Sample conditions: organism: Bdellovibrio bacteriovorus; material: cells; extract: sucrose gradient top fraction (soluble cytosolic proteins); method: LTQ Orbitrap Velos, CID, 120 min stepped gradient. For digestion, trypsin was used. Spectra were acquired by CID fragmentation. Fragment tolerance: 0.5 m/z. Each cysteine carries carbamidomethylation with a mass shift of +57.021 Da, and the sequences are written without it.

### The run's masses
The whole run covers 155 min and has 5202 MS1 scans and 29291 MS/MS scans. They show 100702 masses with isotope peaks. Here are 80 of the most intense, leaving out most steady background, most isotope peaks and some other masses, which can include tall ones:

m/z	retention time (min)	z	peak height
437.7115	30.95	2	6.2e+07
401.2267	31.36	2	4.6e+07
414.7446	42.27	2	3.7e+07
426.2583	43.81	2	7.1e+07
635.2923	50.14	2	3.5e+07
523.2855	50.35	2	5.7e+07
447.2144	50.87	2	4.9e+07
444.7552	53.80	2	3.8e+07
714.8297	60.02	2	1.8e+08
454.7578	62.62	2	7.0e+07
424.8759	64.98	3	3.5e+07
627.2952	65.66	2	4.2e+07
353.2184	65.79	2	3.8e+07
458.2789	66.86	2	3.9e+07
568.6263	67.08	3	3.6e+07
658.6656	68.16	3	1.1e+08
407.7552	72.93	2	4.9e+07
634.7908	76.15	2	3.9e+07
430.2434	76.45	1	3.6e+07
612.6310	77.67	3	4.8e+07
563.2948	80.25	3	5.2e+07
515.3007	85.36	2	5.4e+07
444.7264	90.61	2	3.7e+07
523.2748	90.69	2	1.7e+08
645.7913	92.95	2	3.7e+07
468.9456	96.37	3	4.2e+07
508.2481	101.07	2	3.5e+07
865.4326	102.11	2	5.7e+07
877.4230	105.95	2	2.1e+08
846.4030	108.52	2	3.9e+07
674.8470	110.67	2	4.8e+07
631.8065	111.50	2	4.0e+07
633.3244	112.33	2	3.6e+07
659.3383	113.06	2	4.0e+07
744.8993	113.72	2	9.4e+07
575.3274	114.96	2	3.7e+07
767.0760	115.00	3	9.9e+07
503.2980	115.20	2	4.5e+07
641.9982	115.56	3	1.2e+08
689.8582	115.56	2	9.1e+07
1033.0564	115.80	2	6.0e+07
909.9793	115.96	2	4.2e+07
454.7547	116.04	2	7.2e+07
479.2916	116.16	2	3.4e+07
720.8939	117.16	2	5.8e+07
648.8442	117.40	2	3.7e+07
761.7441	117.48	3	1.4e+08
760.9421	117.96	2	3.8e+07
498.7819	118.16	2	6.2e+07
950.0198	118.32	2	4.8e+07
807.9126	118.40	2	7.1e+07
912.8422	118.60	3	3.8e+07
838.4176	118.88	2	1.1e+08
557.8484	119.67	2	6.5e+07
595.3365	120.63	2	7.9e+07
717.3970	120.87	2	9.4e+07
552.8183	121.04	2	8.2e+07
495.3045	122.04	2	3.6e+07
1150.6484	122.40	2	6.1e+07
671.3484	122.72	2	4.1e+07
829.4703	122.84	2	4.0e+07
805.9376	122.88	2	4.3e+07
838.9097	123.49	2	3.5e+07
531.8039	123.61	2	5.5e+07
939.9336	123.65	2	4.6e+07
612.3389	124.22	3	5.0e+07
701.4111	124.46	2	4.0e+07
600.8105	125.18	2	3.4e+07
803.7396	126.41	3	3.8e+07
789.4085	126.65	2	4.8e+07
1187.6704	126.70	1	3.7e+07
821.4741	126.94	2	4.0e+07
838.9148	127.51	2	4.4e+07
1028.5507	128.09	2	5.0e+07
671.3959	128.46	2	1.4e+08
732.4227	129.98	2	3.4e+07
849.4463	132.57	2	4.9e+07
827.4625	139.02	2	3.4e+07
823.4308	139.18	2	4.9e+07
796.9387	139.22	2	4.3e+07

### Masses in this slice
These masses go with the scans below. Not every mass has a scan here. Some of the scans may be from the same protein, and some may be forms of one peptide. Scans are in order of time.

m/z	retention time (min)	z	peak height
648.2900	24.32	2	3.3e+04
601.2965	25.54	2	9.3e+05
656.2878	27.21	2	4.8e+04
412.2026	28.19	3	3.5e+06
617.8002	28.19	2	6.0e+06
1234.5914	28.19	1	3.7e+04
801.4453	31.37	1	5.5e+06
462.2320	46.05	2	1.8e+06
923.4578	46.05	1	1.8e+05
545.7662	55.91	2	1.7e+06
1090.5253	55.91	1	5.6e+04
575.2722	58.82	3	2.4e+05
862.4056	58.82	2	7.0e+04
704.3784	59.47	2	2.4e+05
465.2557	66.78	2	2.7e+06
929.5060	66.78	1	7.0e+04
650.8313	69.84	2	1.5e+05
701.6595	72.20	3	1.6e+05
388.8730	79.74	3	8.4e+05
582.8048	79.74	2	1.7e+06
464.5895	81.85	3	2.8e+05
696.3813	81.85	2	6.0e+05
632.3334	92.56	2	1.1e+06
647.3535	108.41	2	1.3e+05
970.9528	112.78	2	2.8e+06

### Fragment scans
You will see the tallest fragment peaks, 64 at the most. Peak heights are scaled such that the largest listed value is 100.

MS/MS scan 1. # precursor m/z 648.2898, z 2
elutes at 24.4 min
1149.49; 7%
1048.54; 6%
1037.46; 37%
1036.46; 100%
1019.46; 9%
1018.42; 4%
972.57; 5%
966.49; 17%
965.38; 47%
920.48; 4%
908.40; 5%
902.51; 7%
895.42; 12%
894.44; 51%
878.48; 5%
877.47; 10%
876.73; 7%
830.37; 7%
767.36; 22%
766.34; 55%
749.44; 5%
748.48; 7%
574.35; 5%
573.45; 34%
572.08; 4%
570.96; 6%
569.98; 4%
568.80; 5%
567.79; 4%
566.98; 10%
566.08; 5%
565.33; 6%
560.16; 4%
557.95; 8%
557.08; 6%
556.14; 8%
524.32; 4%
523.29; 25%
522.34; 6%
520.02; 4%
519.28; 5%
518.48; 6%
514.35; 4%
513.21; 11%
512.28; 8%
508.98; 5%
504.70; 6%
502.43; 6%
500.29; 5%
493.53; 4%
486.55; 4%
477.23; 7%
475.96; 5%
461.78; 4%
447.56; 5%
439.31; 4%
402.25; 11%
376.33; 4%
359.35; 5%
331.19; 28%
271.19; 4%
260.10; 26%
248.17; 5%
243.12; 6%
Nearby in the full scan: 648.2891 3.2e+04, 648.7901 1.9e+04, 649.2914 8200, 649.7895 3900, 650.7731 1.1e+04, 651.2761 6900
Peak identities:
y2 +TK: 248.17
y3 +Q: 376.33
y4 +M[+15.9949]: 523.29
y6 +EN: 766.34
y7 +Q: 894.44
y8 +A: 965.38
y9 +A: 1036.46
b2 +MQ: 260.10
b3 +A: 331.19
b4 +A: 402.25
b8: 920.48
b9 +Q: 1048.54
b10 +T: 1149.49
y7-NH3: 877.47
y9-H2O: 1018.42
y9-NH3: 1019.46
b2-NH3: 243.12
b5-H2O: 512.28
b5-NH3: 513.21
b5-NH3 iso1: 514.35
y4 iso1: 524.32
y6 iso1: 767.36
y7-NH3 iso1: 878.48
y7 iso1: 895.42
y8 iso1: 966.49
y9 iso1: 1037.46
ID: MQAAQENM[+15.9949]QTK (confidence 99%)
From: Uncharacterized protein (Bd0161, Q6MRC7)

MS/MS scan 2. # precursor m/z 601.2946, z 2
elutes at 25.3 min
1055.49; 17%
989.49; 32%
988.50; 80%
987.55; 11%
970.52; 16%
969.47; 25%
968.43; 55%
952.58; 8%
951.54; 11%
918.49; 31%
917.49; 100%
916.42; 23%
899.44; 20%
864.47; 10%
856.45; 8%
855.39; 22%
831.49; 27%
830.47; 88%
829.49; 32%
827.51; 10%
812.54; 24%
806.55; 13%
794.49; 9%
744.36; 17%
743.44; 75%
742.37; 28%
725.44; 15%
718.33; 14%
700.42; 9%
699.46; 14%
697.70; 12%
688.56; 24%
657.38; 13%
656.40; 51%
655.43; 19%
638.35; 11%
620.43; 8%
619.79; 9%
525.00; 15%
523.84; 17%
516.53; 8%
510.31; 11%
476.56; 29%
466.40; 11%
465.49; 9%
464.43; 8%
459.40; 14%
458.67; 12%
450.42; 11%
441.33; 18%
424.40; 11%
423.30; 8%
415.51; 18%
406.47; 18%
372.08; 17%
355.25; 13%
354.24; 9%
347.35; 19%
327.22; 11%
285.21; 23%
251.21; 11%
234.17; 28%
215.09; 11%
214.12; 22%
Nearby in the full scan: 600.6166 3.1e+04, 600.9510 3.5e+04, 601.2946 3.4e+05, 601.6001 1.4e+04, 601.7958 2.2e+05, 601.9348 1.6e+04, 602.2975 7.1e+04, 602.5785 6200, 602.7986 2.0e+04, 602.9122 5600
Peak identities:
y2 +SK: 234.17
y3 +I: 347.35
y6 +GN[+0.9840]H: 656.40
y7 +S: 743.44
y8 +S: 830.47
y9 +S: 917.49
y10 +A: 988.50
b2 +VN: 214.12
b3 +A: 285.21
b8: 718.33
b9 +H: 855.39
b10 +I: 968.43
b11 +S: 1055.49
y6-H2O: 638.35
y7-H2O: 725.44
y9-H2O: 899.44
b4-H2O: 354.24
b4-NH3: 355.25
b5-H2O: 441.33
b5 or y9++: 459.40
y6 iso1: 657.38
y7 iso1: 744.36
y8 iso1: 831.49
b9 iso1: 856.45
y9 iso1: 918.49
b10 iso1: 969.47
y10 iso1: 989.49
ID: VNASSSGN[+0.9840]HISK (confidence 95%)
From: Uncharacterized protein (Bd0161, Q6MRC7)

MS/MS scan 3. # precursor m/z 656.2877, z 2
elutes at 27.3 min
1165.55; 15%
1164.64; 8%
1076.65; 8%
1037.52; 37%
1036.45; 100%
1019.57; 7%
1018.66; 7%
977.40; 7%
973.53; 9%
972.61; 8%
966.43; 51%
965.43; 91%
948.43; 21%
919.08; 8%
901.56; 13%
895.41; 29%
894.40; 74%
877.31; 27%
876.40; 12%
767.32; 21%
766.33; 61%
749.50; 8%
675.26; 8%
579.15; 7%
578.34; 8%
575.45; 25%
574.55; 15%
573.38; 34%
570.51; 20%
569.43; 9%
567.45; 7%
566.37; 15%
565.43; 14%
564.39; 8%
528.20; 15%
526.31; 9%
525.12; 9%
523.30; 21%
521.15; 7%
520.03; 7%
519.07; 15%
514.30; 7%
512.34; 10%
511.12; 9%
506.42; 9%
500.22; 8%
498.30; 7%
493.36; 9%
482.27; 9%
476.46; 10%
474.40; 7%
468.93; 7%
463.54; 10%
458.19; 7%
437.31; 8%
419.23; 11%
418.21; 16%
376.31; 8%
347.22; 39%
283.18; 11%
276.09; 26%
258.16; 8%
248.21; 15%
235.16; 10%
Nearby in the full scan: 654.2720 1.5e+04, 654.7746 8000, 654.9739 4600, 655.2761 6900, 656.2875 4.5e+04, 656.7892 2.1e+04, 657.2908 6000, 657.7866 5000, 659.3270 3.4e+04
Compared with scan 1, the neutral mass is about 16.00 Da heavier. Shared peaks include scan 1's y2, y3, y4, y6, y7, y8 and y9. Shifted by that mass: that scan's b2 to 276.09, b3 to 347.22, b4 to 418.21, b10 to 1165.55.
Peak identities:
y2 +TK: 248.21
y3 +Q: 376.31
y4 +M[+15.9949]: 523.30
y6 +EN: 766.33
y7 +Q: 894.40
y8 +A: 965.43
y9 +A: 1036.45
y10 +Q: 1164.64
b2 +M[+15.9949]Q: 276.09
b3 +A: 347.22
b4 +A: 418.21
b6 +QE: 675.26
b10: 1165.55
y7-H2O: 876.40
y8-NH3: 948.43
y8-H2O++: 474.40
b2-H2O: 258.16
b5-H2O: 528.20
y6 iso1: 767.32
y7 iso1: 895.41
y8 iso1: 966.43
y9 iso1: 1037.52
ID: M[+15.9949]QAAQENM[+15.9949]QTK (confidence 99%)
From: Uncharacterized protein (Bd0161, Q6MRC7)

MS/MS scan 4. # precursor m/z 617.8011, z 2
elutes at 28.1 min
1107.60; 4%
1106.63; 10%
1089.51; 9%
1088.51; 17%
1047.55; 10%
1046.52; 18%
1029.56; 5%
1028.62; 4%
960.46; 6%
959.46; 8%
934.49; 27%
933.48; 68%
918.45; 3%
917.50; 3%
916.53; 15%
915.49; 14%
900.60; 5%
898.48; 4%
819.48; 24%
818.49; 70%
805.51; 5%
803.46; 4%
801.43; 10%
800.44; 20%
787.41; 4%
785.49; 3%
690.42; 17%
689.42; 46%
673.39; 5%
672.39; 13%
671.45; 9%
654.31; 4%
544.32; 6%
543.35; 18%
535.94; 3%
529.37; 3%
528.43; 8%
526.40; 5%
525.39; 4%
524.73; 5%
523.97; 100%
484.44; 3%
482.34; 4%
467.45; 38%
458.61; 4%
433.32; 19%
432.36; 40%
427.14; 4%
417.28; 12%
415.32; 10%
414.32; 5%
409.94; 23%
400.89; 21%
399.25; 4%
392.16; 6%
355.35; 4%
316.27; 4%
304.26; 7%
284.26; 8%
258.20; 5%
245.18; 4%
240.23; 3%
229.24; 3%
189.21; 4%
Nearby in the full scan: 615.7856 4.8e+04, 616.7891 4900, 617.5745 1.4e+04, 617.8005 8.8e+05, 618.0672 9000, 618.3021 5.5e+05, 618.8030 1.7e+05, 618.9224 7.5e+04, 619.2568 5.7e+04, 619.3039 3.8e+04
Peak identities:
y3 +REK: 432.36
y5 +QE: 689.42
y6 +E: 818.49
y6++: 409.94
y7 +D: 933.48
y7++: 467.45
y8 +L: 1046.52
y8++: 523.97
b2 +TS: 189.21
b4 +LD: 417.28
b7 +EQE: 803.46
b8 +R: 959.46
b9 +E: 1088.51
y2-H2O: 258.20
y3-H2O: 414.32
y3-NH3: 415.32
y4-H2O: 543.35
y5-H2O: 671.45
y5-NH3: 672.39
y6-H2O: 800.44
y6-H2O++: 400.89
y7-H2O: 915.49
y7-NH3: 916.53
y8-H2O: 1028.62
y8-NH3: 1029.56
b3-H2O: 284.26
b4-H2O: 399.25
b7-H2O: 785.49
y5-NH3 iso1: 673.39
y5 iso1: 690.42
y6 iso1: 819.48
y7-NH3 iso1: 917.50
y7 iso1: 934.49
b8 iso1: 960.46
y8 iso1: 1047.55
b9 iso1: 1089.51
ID: TSLDEQEREK (confidence 99%)
From: Uncharacterized protein (Bd0161, Q6MRC7)

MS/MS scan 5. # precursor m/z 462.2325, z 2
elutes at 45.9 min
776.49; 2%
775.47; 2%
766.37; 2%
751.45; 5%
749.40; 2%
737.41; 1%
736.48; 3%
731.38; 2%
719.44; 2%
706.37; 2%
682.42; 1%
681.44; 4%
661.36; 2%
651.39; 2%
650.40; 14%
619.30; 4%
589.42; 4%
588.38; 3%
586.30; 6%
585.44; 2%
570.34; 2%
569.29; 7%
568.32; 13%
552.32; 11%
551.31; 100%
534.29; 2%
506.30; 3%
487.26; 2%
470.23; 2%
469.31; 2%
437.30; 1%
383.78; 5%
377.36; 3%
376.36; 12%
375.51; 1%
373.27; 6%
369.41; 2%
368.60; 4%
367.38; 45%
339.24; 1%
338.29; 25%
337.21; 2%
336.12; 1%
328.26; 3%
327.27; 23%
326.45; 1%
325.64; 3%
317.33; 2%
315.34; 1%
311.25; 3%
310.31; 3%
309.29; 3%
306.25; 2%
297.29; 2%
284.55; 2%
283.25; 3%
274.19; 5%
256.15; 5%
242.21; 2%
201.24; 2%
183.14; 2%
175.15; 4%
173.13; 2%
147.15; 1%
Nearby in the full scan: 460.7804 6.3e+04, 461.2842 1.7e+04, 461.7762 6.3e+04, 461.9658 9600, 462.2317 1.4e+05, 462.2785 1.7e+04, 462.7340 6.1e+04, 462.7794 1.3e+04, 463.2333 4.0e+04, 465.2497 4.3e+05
Peak identities:
y1 +R: 175.15
y2 +Y: 338.29
y4 +NV: 551.31
y5 +V: 650.40
y6 +T: 751.45
y6++: 376.36
b2 +GD: 173.13
b3 +T: 274.19
b4 +V: 373.27
b6 +NV: 586.30
b7 +Y: 749.40
y4-NH3: 534.29
y6-H2O++: 367.38
b3-H2O: 256.15
b5-H2O: 469.31
b5-NH3: 470.23
b6-H2O: 568.32
y4 iso1: 552.32
y5 iso1: 651.39
ID: GDTVNVYR (confidence 99%)
From: Prepilin-type N-terminal cleavage/methylation domain-containing protein (Bd2724, Q6MJP6)

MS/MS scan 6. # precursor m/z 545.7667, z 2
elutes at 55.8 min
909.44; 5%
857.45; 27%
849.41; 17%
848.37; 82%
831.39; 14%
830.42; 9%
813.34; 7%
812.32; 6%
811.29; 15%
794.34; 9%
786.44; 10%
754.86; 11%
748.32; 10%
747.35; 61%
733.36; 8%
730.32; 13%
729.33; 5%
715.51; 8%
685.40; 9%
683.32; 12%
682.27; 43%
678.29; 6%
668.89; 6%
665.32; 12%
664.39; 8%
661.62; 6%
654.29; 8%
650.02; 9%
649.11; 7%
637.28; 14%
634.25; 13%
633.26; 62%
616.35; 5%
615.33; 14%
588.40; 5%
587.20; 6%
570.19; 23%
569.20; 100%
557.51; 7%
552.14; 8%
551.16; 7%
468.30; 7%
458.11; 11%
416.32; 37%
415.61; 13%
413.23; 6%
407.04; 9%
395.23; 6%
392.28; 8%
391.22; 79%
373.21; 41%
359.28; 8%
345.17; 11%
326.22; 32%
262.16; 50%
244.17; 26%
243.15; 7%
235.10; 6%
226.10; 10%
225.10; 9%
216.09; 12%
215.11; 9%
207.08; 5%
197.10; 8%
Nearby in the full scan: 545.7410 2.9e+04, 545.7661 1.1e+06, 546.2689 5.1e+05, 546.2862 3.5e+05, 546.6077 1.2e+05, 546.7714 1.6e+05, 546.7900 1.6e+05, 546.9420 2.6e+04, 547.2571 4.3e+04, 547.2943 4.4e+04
Peak identities:
y2 +DK: 262.16
y3 +E: 391.22
y5 +EI: 633.26
y6 +N: 747.35
y7 +T: 848.37
b2 +EI: 243.15
b4 +TN: 458.11
b5 +E: 587.20
y6-H2O: 729.33
y6-NH3: 730.32
y7-H2O: 830.42
y7-NH3: 831.39
b2-H2O: 225.10
b3-H2O: 326.22
b5-H2O: 569.20
b6-H2O: 682.27
b7-H2O: 811.29
a2: 215.11
y3 iso1: 392.28
y5 iso1: 634.25
y6 iso1: 748.32
y7 iso1: 849.41
ID: EITNEIEDK (confidence 99%)
From: Prepilin-type N-terminal cleavage/methylation domain-containing protein (Bd2724, Q6MJP6)

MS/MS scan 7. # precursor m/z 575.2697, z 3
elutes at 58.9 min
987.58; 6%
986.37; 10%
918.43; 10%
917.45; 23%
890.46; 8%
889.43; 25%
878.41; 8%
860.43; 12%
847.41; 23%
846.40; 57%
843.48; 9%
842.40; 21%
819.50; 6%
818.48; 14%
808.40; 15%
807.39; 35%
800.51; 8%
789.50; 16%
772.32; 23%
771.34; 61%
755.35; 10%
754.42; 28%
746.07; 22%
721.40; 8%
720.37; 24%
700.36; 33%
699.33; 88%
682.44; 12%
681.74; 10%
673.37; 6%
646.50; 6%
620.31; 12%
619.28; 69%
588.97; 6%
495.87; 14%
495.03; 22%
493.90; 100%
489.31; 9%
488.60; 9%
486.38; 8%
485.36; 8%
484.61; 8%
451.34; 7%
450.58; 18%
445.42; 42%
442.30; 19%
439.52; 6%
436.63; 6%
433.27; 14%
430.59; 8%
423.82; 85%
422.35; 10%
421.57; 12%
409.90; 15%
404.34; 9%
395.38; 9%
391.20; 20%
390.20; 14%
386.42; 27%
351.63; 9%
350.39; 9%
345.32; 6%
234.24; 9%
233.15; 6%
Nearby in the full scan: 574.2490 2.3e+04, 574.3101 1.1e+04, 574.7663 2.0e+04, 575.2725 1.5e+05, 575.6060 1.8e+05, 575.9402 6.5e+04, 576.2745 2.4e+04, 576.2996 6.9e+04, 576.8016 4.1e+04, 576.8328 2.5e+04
Peak identities:
y2 +SK: 234.24
y4 +AQ: 433.27
y6 +AD: 619.28
y7 +T: 720.37
y8 +S: 807.39
y8++: 404.34
y9 +A: 878.41
b7: 699.33
b7++: 350.39
b8 +F: 846.40
b8++: 423.82
b9 +A: 917.45
b12++ +STA: 588.97
b13++ +D: 646.50
b14++ +A: 681.74
b15++ +Q: 746.07
b16++ +S: 789.50
y3-NH3: 345.32
y9-H2O: 860.43
b10-H2O++: 493.90
y6 iso1: 620.31
b7 iso1: 700.36
y7 iso1: 721.40
y8 iso1: 808.40
b8 iso1: 847.41
b9 iso1: 918.43
ID: HNVAGGYFASTADAQSK (confidence 99%)
From: Fibrinogen C-terminal domain-containing protein (Bd2579, Q6MK34)

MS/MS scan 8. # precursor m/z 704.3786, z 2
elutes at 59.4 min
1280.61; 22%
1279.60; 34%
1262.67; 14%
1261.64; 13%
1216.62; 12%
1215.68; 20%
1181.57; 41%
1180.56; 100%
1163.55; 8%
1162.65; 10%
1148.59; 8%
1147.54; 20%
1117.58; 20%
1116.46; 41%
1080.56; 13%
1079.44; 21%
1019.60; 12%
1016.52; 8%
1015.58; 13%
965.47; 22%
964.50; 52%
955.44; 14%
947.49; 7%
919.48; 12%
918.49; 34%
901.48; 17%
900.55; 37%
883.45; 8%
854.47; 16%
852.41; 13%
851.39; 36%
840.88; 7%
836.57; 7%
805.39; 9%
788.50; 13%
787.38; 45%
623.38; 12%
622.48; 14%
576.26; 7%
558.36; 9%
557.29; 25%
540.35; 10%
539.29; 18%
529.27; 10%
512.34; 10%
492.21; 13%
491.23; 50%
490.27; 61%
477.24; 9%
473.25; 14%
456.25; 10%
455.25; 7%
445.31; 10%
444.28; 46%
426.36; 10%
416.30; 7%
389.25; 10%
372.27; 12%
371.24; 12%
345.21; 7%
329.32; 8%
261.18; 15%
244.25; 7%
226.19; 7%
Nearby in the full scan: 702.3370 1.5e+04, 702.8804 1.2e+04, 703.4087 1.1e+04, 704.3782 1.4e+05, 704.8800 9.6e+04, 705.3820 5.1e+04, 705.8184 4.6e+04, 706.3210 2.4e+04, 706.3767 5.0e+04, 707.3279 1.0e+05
Peak identities:
y2 +NK: 261.18
y3 +Q: 389.25
y4 +T: 490.27
y7 +M[+15.9949]TL: 851.39
y8 +L: 964.50
y9 +D: 1079.44
y10 +T: 1180.56
y11 +V: 1279.60
b3 +KVT: 329.32
b4 +D: 444.28
b5 +L: 557.29
b7 +M[+15.9949]T: 805.39
b8 +L: 918.49
b9 +T: 1019.60
b10 +Q: 1147.54
b11 +N: 1261.64
y2-NH3: 244.25
y3-H2O: 371.24
y4-NH3: 473.25
y8-NH3: 947.49
b5-H2O: 539.29
b7-H2O: 787.38
b8-H2O: 900.55
a4: 416.30
a5: 529.27
y7++ or b4-H2O: 426.36
b4 iso1: 445.31
b5 iso1: 558.36
b7-H2O iso1: 788.50
y7 iso1: 852.41
b8 iso1: 919.48
y8 iso1: 965.47
y9 iso1: 1080.56
b10 iso1: 1148.59
y10 iso1: 1181.57
y11 iso1: 1280.61
ID: KVTDLM[+15.9949]TLTQNK (confidence 99%)
From: Uncharacterized protein (Bd0161, Q6MRC7)

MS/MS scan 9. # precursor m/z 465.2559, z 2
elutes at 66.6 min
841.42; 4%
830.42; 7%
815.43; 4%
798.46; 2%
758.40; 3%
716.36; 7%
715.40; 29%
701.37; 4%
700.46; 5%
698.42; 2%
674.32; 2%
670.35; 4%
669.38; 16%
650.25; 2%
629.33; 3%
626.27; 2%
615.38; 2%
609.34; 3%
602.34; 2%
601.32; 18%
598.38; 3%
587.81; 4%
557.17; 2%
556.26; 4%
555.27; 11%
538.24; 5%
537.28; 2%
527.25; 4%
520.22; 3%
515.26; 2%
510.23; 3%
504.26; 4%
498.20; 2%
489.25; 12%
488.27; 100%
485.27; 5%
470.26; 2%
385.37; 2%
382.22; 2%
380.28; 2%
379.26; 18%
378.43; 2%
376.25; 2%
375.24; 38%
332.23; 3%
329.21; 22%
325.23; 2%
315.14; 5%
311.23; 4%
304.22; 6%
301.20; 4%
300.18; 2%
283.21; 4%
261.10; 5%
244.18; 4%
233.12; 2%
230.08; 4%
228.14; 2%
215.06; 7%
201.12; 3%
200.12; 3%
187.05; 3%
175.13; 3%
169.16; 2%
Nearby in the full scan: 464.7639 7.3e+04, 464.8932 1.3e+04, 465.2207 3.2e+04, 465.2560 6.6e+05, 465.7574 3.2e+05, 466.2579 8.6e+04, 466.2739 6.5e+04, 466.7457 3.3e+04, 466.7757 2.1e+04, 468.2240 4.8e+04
Peak identities:
y1 +R: 175.13
y2 +E: 304.22
y3 +A: 375.24
y4 +L: 488.27
y5 +I: 601.32
y6 +N: 715.40
y7 +D: 830.42
b2 +VD: 215.06
b3 +N: 329.21
b5 +IL: 555.27
y4-H2O: 470.26
b5-H2O: 537.28
b5-NH3: 538.24
b6-NH3: 609.34
a2: 187.05
a6: 598.38
y3 iso1: 376.25
y4 iso1: 489.25
b5 iso1: 556.26
y5 iso1: 602.34
y6 iso1: 716.36
ID: VDNILAER (confidence 95%)
From: Prepilin-type N-terminal cleavage/methylation domain-containing protein (Bd2724, Q6MJP6)

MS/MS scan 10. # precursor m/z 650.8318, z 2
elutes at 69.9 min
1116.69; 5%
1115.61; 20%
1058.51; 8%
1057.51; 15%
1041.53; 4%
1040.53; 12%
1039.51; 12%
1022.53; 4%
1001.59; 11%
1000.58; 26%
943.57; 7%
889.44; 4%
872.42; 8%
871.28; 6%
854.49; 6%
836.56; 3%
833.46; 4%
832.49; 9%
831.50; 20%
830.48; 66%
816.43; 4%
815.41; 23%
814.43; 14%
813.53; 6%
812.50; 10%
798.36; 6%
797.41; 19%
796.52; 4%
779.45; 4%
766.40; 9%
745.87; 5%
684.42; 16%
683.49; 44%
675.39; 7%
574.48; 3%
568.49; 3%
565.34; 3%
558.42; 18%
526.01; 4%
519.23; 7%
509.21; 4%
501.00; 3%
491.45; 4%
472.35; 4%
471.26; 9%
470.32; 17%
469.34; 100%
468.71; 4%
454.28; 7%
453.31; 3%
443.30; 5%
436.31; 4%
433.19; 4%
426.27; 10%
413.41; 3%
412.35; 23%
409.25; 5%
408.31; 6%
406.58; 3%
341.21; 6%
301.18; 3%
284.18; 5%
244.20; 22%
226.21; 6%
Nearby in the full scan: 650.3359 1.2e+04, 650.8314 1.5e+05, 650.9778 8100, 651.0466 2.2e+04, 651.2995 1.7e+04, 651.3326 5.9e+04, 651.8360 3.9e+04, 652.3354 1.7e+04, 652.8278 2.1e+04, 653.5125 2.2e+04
Peak identities:
y2 +PK: 244.20
y4 +PA: 412.35
y5 +G: 469.34
y7 +TL: 683.49
y8 +M[+15.9949]: 830.48
y9 +L: 943.57
y10 +G: 1000.58
y10++: 501.00
y11 +N[+0.9840]: 1115.61
y11++: 558.42
b3 +ANN[+0.9840]: 301.18
b5 +GL: 471.26
b9: 889.44
b11 +PA: 1057.51
y2-H2O: 226.21
y6-NH3: 565.34
y8-H2O: 812.50
b3-NH3: 284.18
b4-NH3: 341.21
b5-H2O: 453.31
b5-NH3: 454.28
b8-H2O: 814.43
b8-NH3: 815.41
b9-NH3: 872.42
b11-H2O: 1039.51
a5: 443.30
y4 iso1: 413.41
y5 iso1: 470.32
y7 iso1: 684.42
b8-NH3 iso1: 816.43
y8 iso1: 831.50
y10 iso1: 1001.59
b11 iso1: 1058.51
y11 iso1: 1116.69
ID: ANN[+0.9840]GLM[+15.9949]TLGPAPK (confidence 98%)
From: Uncharacterized protein (Bd0161, Q6MRC7)

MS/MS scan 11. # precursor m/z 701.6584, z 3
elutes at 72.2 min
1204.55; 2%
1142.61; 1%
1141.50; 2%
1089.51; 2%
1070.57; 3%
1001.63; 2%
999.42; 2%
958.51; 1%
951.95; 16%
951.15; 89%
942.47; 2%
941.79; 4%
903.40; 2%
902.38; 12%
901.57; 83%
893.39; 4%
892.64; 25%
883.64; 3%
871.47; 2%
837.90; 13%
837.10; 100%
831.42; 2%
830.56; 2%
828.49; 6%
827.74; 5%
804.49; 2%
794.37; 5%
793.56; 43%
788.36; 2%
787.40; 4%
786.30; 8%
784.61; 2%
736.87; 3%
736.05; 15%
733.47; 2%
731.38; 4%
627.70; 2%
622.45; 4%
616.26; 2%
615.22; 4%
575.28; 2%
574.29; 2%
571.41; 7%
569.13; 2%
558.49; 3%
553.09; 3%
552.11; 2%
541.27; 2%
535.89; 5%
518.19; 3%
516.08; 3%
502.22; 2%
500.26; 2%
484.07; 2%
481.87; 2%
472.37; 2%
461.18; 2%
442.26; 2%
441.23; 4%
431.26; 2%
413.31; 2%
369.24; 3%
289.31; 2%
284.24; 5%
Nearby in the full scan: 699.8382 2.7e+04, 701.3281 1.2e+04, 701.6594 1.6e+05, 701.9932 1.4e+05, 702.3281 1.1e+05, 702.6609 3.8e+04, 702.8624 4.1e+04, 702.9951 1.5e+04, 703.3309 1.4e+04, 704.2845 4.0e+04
Peak identities:
y5: 461.18
y6 +L: 574.29
y8 +CH: 871.47
y10 +AQ: 1070.57
y10++: 535.89
y11++ +A: 571.41
y14++ +SEL: 736.05
y15++ +N[+0.9840]: 793.56
y16++ +S: 837.10
y17++ +E: 901.57
y18++ +V: 951.15
b4: 431.26
b5 +S: 518.19
y17-H2O++: 892.64
b3-H2O: 284.24
b6-H2O: 615.22
b6-H2O iso1: 616.26
ID: TTVESN[+0.9840]SELAAQCHLGDAAK (confidence 98%)
From: Uncharacterized protein (Bd0161, Q6MRC7)

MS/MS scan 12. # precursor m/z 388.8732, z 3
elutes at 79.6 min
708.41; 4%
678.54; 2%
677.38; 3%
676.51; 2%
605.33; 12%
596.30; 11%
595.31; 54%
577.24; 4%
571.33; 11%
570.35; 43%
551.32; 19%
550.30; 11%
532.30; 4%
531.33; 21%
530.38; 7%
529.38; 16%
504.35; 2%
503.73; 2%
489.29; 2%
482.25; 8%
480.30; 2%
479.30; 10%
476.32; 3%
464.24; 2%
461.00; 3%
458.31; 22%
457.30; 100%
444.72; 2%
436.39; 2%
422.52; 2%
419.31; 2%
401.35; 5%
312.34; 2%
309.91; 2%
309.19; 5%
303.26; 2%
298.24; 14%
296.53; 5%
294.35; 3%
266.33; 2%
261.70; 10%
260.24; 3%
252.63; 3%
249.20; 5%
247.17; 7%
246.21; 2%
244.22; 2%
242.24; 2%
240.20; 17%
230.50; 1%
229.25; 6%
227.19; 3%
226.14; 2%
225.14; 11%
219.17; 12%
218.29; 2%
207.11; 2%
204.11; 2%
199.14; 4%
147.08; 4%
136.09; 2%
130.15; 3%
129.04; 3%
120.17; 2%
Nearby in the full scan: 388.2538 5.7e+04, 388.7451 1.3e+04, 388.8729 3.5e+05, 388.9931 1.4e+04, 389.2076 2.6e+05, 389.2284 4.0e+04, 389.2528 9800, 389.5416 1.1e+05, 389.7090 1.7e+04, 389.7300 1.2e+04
Peak identities:
y1 +K: 147.08
y2 +F: 294.35
y3 +Y: 457.30
y4 +I: 570.35
b5: 482.25
b6 +L: 595.31
b6++: 298.24
b7 +I: 708.41
y1-NH3: 130.15
imm F: 120.17
y3 iso1: 458.31
y4 iso1: 571.33
b6 iso1: 596.30
ID: SAHDALIYFK (confidence 99%)
From: Prepilin-type N-terminal cleavage/methylation domain-containing protein (Bd2724, Q6MJP6)

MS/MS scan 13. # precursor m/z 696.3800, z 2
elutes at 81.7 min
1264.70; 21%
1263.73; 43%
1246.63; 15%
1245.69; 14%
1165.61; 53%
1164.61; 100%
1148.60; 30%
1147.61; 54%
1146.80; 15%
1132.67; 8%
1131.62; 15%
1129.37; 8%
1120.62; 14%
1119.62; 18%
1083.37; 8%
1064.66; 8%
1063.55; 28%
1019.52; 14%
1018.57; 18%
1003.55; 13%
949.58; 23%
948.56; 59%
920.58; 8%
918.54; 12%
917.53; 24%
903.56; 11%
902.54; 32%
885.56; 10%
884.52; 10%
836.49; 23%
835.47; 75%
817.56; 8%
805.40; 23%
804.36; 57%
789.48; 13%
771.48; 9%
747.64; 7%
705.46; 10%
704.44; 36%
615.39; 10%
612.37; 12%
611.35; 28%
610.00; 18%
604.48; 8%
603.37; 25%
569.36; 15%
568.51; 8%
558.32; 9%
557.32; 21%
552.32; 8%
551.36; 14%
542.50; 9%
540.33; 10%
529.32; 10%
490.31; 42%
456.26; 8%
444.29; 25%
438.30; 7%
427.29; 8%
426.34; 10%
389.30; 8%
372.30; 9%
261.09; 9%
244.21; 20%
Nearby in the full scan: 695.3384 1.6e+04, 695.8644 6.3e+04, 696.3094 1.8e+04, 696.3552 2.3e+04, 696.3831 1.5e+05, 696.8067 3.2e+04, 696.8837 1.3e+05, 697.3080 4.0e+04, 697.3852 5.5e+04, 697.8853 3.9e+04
Against scan 8, this peptide measures about 16.00 Da lighter. Recurring here: scan 8's b4, b5, y2, y3 and y4. Shifted by that mass: that scan's b7 to 789.48, b8 to 902.54, b9 to 1003.55, b10 to 1131.62, b11 to 1245.69.
Peak identities:
y2 +NK: 261.09
y3 +Q: 389.30
y4 +T: 490.31
y5 +L: 603.37
y6 +T: 704.44
y7 +M: 835.47
y8 +L: 948.56
y9 +D: 1063.55
y10 +T: 1164.61
y11 +V: 1263.73
b4: 444.29
b5 +L: 557.32
b7 +MT: 789.48
b8 +L: 902.54
b9 +T: 1003.55
b10 +Q: 1131.62
b11 +N: 1245.69
y2-NH3: 244.21
y7-H2O: 817.56
y10-NH3: 1147.61
y11-NH3: 1246.63
b4-H2O: 426.34
b5-NH3: 540.33
b7-H2O: 771.48
b8-H2O: 884.52
a5: 529.32
b5 iso1: 558.32
y5 iso1: 604.48
y6 iso1: 705.46
y7 iso1: 836.49
b8 iso1: 903.56
y8 iso1: 949.58
y9 iso1: 1064.66
b10 iso1: 1132.67
y10-NH3 iso1: 1148.60
y10 iso1: 1165.61
y11 iso1: 1264.70
ID: KVTDLMTLTQNK (confidence 99%)
From: Uncharacterized protein (Bd0161, Q6MRC7)

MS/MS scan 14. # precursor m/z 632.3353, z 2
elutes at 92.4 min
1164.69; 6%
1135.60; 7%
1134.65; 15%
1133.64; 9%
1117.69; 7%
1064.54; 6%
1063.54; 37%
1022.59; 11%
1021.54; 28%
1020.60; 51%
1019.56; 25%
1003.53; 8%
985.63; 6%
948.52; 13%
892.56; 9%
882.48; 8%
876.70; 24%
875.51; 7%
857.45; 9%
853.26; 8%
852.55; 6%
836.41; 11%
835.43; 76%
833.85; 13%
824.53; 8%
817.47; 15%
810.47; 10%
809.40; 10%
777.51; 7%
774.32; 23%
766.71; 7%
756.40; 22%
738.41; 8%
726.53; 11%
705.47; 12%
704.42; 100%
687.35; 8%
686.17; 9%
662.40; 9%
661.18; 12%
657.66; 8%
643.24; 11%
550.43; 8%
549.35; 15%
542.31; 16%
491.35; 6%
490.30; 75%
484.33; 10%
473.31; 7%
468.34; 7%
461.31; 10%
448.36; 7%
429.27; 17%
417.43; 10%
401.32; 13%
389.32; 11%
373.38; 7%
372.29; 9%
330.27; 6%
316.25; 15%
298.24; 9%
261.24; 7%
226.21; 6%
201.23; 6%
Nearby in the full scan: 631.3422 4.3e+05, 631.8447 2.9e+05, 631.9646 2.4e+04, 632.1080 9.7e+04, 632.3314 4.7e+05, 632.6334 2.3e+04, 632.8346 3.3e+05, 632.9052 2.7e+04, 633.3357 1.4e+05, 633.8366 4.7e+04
Against scan 13, this peptide measures about 128.09 Da lighter. Recurring here: scan 13's y2, y3, y4, y6, y7, y8, y9 and y10. Shifted by that mass: that scan's b4 to 316.25 (b3 here), b5 to 429.27 (b4 here), b7 to 661.18 (b6 here), b8 to 774.32 (b7 here), b9 to 875.51 (b8 here).
Peak identities:
y2 +NK: 261.24
y3 +Q: 389.32
y4 +T: 490.30
y6 +TL: 704.42
y7 +M: 835.43
y8 +L: 948.52
y9 +D: 1063.54
y10 +T: 1164.69
b2 +VT: 201.23
b3 +D: 316.25
b4 +L: 429.27
b6 +MT: 661.18
b7 +L: 774.32
b8 +T: 875.51
b9 +Q: 1003.53
b10 +N: 1117.69
y3-NH3: 372.29
y4-NH3: 473.31
y7-H2O: 817.47
b3-H2O: 298.24
b5-H2O: 542.31
b6-H2O: 643.24
b7-H2O: 756.40
b8-H2O: 857.45
b9-H2O: 985.63
a4: 401.32
y4 iso1: 491.35
y6 iso1: 705.47
y7 iso1: 836.41
y9 iso1: 1064.54
ID: VTDLMTLTQNK (confidence 99%)
From: Uncharacterized protein (Bd0161, Q6MRC7)

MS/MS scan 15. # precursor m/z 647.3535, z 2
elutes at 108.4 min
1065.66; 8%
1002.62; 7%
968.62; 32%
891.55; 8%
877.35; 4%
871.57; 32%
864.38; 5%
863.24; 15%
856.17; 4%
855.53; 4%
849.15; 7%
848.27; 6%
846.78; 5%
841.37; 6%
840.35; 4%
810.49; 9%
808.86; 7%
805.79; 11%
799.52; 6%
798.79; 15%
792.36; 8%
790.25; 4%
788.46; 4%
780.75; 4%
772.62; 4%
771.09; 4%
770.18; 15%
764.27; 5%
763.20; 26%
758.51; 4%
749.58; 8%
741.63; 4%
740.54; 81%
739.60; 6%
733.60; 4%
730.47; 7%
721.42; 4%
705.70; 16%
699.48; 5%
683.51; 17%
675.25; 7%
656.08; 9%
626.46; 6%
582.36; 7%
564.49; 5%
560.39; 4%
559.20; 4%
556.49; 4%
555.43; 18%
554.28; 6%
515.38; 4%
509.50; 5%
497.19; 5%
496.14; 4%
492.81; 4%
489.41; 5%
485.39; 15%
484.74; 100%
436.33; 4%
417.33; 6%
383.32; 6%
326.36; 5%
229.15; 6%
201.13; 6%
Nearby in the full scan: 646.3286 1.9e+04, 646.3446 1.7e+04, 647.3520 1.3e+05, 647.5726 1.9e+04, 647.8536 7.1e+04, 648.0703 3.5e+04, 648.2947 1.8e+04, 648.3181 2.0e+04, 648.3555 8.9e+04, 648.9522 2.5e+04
Peak identities:
y5: 555.43
y6 +A: 626.46
y7 +G: 683.51
y8 +G: 740.54
y9 +M: 871.57
y9++: 436.33
y10 +P: 968.62
y10++: 484.74
y11 +P: 1065.66
b2 +DI: 229.15
b3 +P: 326.36
b5 +PM: 554.28
b9: 810.49
b8-H2O: 721.42
b9-H2O: 792.36
b11-H2O: 1002.62
a2: 201.13
y5 iso1: 556.49
y8 iso1: 741.63
ID: DIPPMGGAAPLVR (confidence 99%)
From: Prepilin-type N-terminal cleavage/methylation domain-containing protein (Bd2724, Q6MJP6)

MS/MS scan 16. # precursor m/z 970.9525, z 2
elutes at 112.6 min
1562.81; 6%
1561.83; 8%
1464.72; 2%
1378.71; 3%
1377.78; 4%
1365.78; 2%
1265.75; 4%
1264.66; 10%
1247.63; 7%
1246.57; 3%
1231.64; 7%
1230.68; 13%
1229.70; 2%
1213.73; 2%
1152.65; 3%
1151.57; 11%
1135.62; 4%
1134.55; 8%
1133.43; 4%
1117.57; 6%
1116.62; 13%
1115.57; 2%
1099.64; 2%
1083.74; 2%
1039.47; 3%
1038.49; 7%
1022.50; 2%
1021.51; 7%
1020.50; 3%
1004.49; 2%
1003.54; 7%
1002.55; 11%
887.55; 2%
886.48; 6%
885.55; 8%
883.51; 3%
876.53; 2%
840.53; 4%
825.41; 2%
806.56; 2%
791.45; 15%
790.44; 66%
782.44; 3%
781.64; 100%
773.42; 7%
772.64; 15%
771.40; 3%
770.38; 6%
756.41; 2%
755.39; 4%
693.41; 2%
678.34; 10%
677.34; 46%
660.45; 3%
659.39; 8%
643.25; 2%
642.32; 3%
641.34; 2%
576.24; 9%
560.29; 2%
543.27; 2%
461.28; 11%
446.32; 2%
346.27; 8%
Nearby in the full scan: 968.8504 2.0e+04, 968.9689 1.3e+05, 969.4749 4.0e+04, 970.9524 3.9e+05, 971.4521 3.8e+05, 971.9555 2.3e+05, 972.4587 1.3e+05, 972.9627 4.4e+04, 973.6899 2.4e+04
Peak identities:
y3 +NGR: 346.27
y4 +D: 461.28
y5 +D: 576.24
y6 +T: 677.34
y7 +I: 790.44
y9 +VI: 1002.55
y10 +N: 1116.62
y11 +N: 1230.68
y12 +F: 1377.78
y13 +S: 1464.72
y14 +P: 1561.83
y14++: 781.64
b7: 825.41
b9 +NV: 1038.49
b10 +I: 1151.57
b11 +I: 1264.66
b12 +T: 1365.78
y6-H2O: 659.39
y8-H2O: 885.55
y10-NH3: 1099.64
y14-H2O++: 772.64
b6-H2O: 693.41
b9-H2O: 1020.50
b9-NH3: 1021.51
b10-NH3: 1134.55
b11-H2O: 1246.57
b11-NH3: 1247.63
y6-H2O iso1: 660.45
y6 iso1: 678.34
y7 iso1: 791.45
y9 iso1: 1003.54
b9-NH3 iso1: 1022.50
b9 iso1: 1039.47
y10 iso1: 1117.57
b10-NH3 iso1: 1135.62
b10 iso1: 1152.65
y11 iso1: 1231.64
b11 iso1: 1265.75
y12 iso1: 1378.71
y14 iso1: 1562.81
ID: YSEPSFNNVIITDDNGR (confidence 99%)
From: Prepilin-type N-terminal cleavage/methylation domain-containing protein (Bd2724, Q6MJP6)

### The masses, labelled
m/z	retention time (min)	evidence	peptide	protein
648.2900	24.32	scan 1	MQAAQENM[+15.9949]QTK	Uncharacterized protein (Q6MRC7)
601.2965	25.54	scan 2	VNASSSGN[+0.9840]HISK	Uncharacterized protein (Q6MRC7)
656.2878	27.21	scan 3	M[+15.9949]QAAQENM[+15.9949]QTK	Uncharacterized protein (Q6MRC7)
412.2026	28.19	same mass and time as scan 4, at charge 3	TSLDEQEREK	Uncharacterized protein (Q6MRC7)
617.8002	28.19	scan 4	TSLDEQEREK	Uncharacterized protein (Q6MRC7)
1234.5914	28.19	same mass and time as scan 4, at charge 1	TSLDEQEREK	Uncharacterized protein (Q6MRC7)
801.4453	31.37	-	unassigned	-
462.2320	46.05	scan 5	GDTVNVYR	Prepilin-type N-terminal cleavage/methylation domain-containing protein (Q6MJP6)
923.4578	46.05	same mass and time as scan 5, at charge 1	GDTVNVYR	Prepilin-type N-terminal cleavage/methylation domain-containing protein (Q6MJP6)
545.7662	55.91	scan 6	EITNEIEDK	Prepilin-type N-terminal cleavage/methylation domain-containing protein (Q6MJP6)
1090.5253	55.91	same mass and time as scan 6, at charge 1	EITNEIEDK	Prepilin-type N-terminal cleavage/methylation domain-containing protein (Q6MJP6)
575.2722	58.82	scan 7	HNVAGGYFASTADAQSK	Fibrinogen C-terminal domain-containing protein (Q6MK34)
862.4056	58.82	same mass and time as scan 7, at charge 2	HNVAGGYFASTADAQSK	Fibrinogen C-terminal domain-containing protein (Q6MK34)
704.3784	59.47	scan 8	KVTDLM[+15.9949]TLTQNK	Uncharacterized protein (Q6MRC7)
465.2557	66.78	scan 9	VDNILAER	Prepilin-type N-terminal cleavage/methylation domain-containing protein (Q6MJP6)
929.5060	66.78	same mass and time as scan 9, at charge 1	VDNILAER	Prepilin-type N-terminal cleavage/methylation domain-containing protein (Q6MJP6)
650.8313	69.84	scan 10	ANN[+0.9840]GLM[+15.9949]TLGPAPK	Uncharacterized protein (Q6MRC7)
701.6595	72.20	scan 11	TTVESN[+0.9840]SELAAQCHLGDAAK	Uncharacterized protein (Q6MRC7)
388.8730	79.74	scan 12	SAHDALIYFK	Prepilin-type N-terminal cleavage/methylation domain-containing protein (Q6MJP6)
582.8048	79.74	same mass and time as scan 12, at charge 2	SAHDALIYFK	Prepilin-type N-terminal cleavage/methylation domain-containing protein (Q6MJP6)
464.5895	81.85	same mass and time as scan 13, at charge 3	KVTDLMTLTQNK	Uncharacterized protein (Q6MRC7)
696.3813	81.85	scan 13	KVTDLMTLTQNK	Uncharacterized protein (Q6MRC7)
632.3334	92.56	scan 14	VTDLMTLTQNK	Uncharacterized protein (Q6MRC7)
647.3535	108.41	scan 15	DIPPMGGAAPLVR	Prepilin-type N-terminal cleavage/methylation domain-containing protein (Q6MJP6)
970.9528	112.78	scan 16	YSEPSFNNVIITDDNGR	Prepilin-type N-terminal cleavage/methylation domain-containing protein (Q6MJP6)

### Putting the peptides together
- Scans 1, 2, 3, 4, 8, 10, 11, 13 and 14: 7 peptides of Uncharacterized protein (Bd0161, Q6MRC7). These scans cover residues 207-216, 282-293, 372-394, 412-424 and 450-469 of its 485 residues.
- Scans 5, 6, 9, 12, 15 and 16: 6 peptides of Prepilin-type N-terminal cleavage/methylation domain-containing protein (Bd2724, Q6MJP6). These scans cover residues 41-57, 65-81, 246-258, 275-282 and 309-318 of its 325 residues.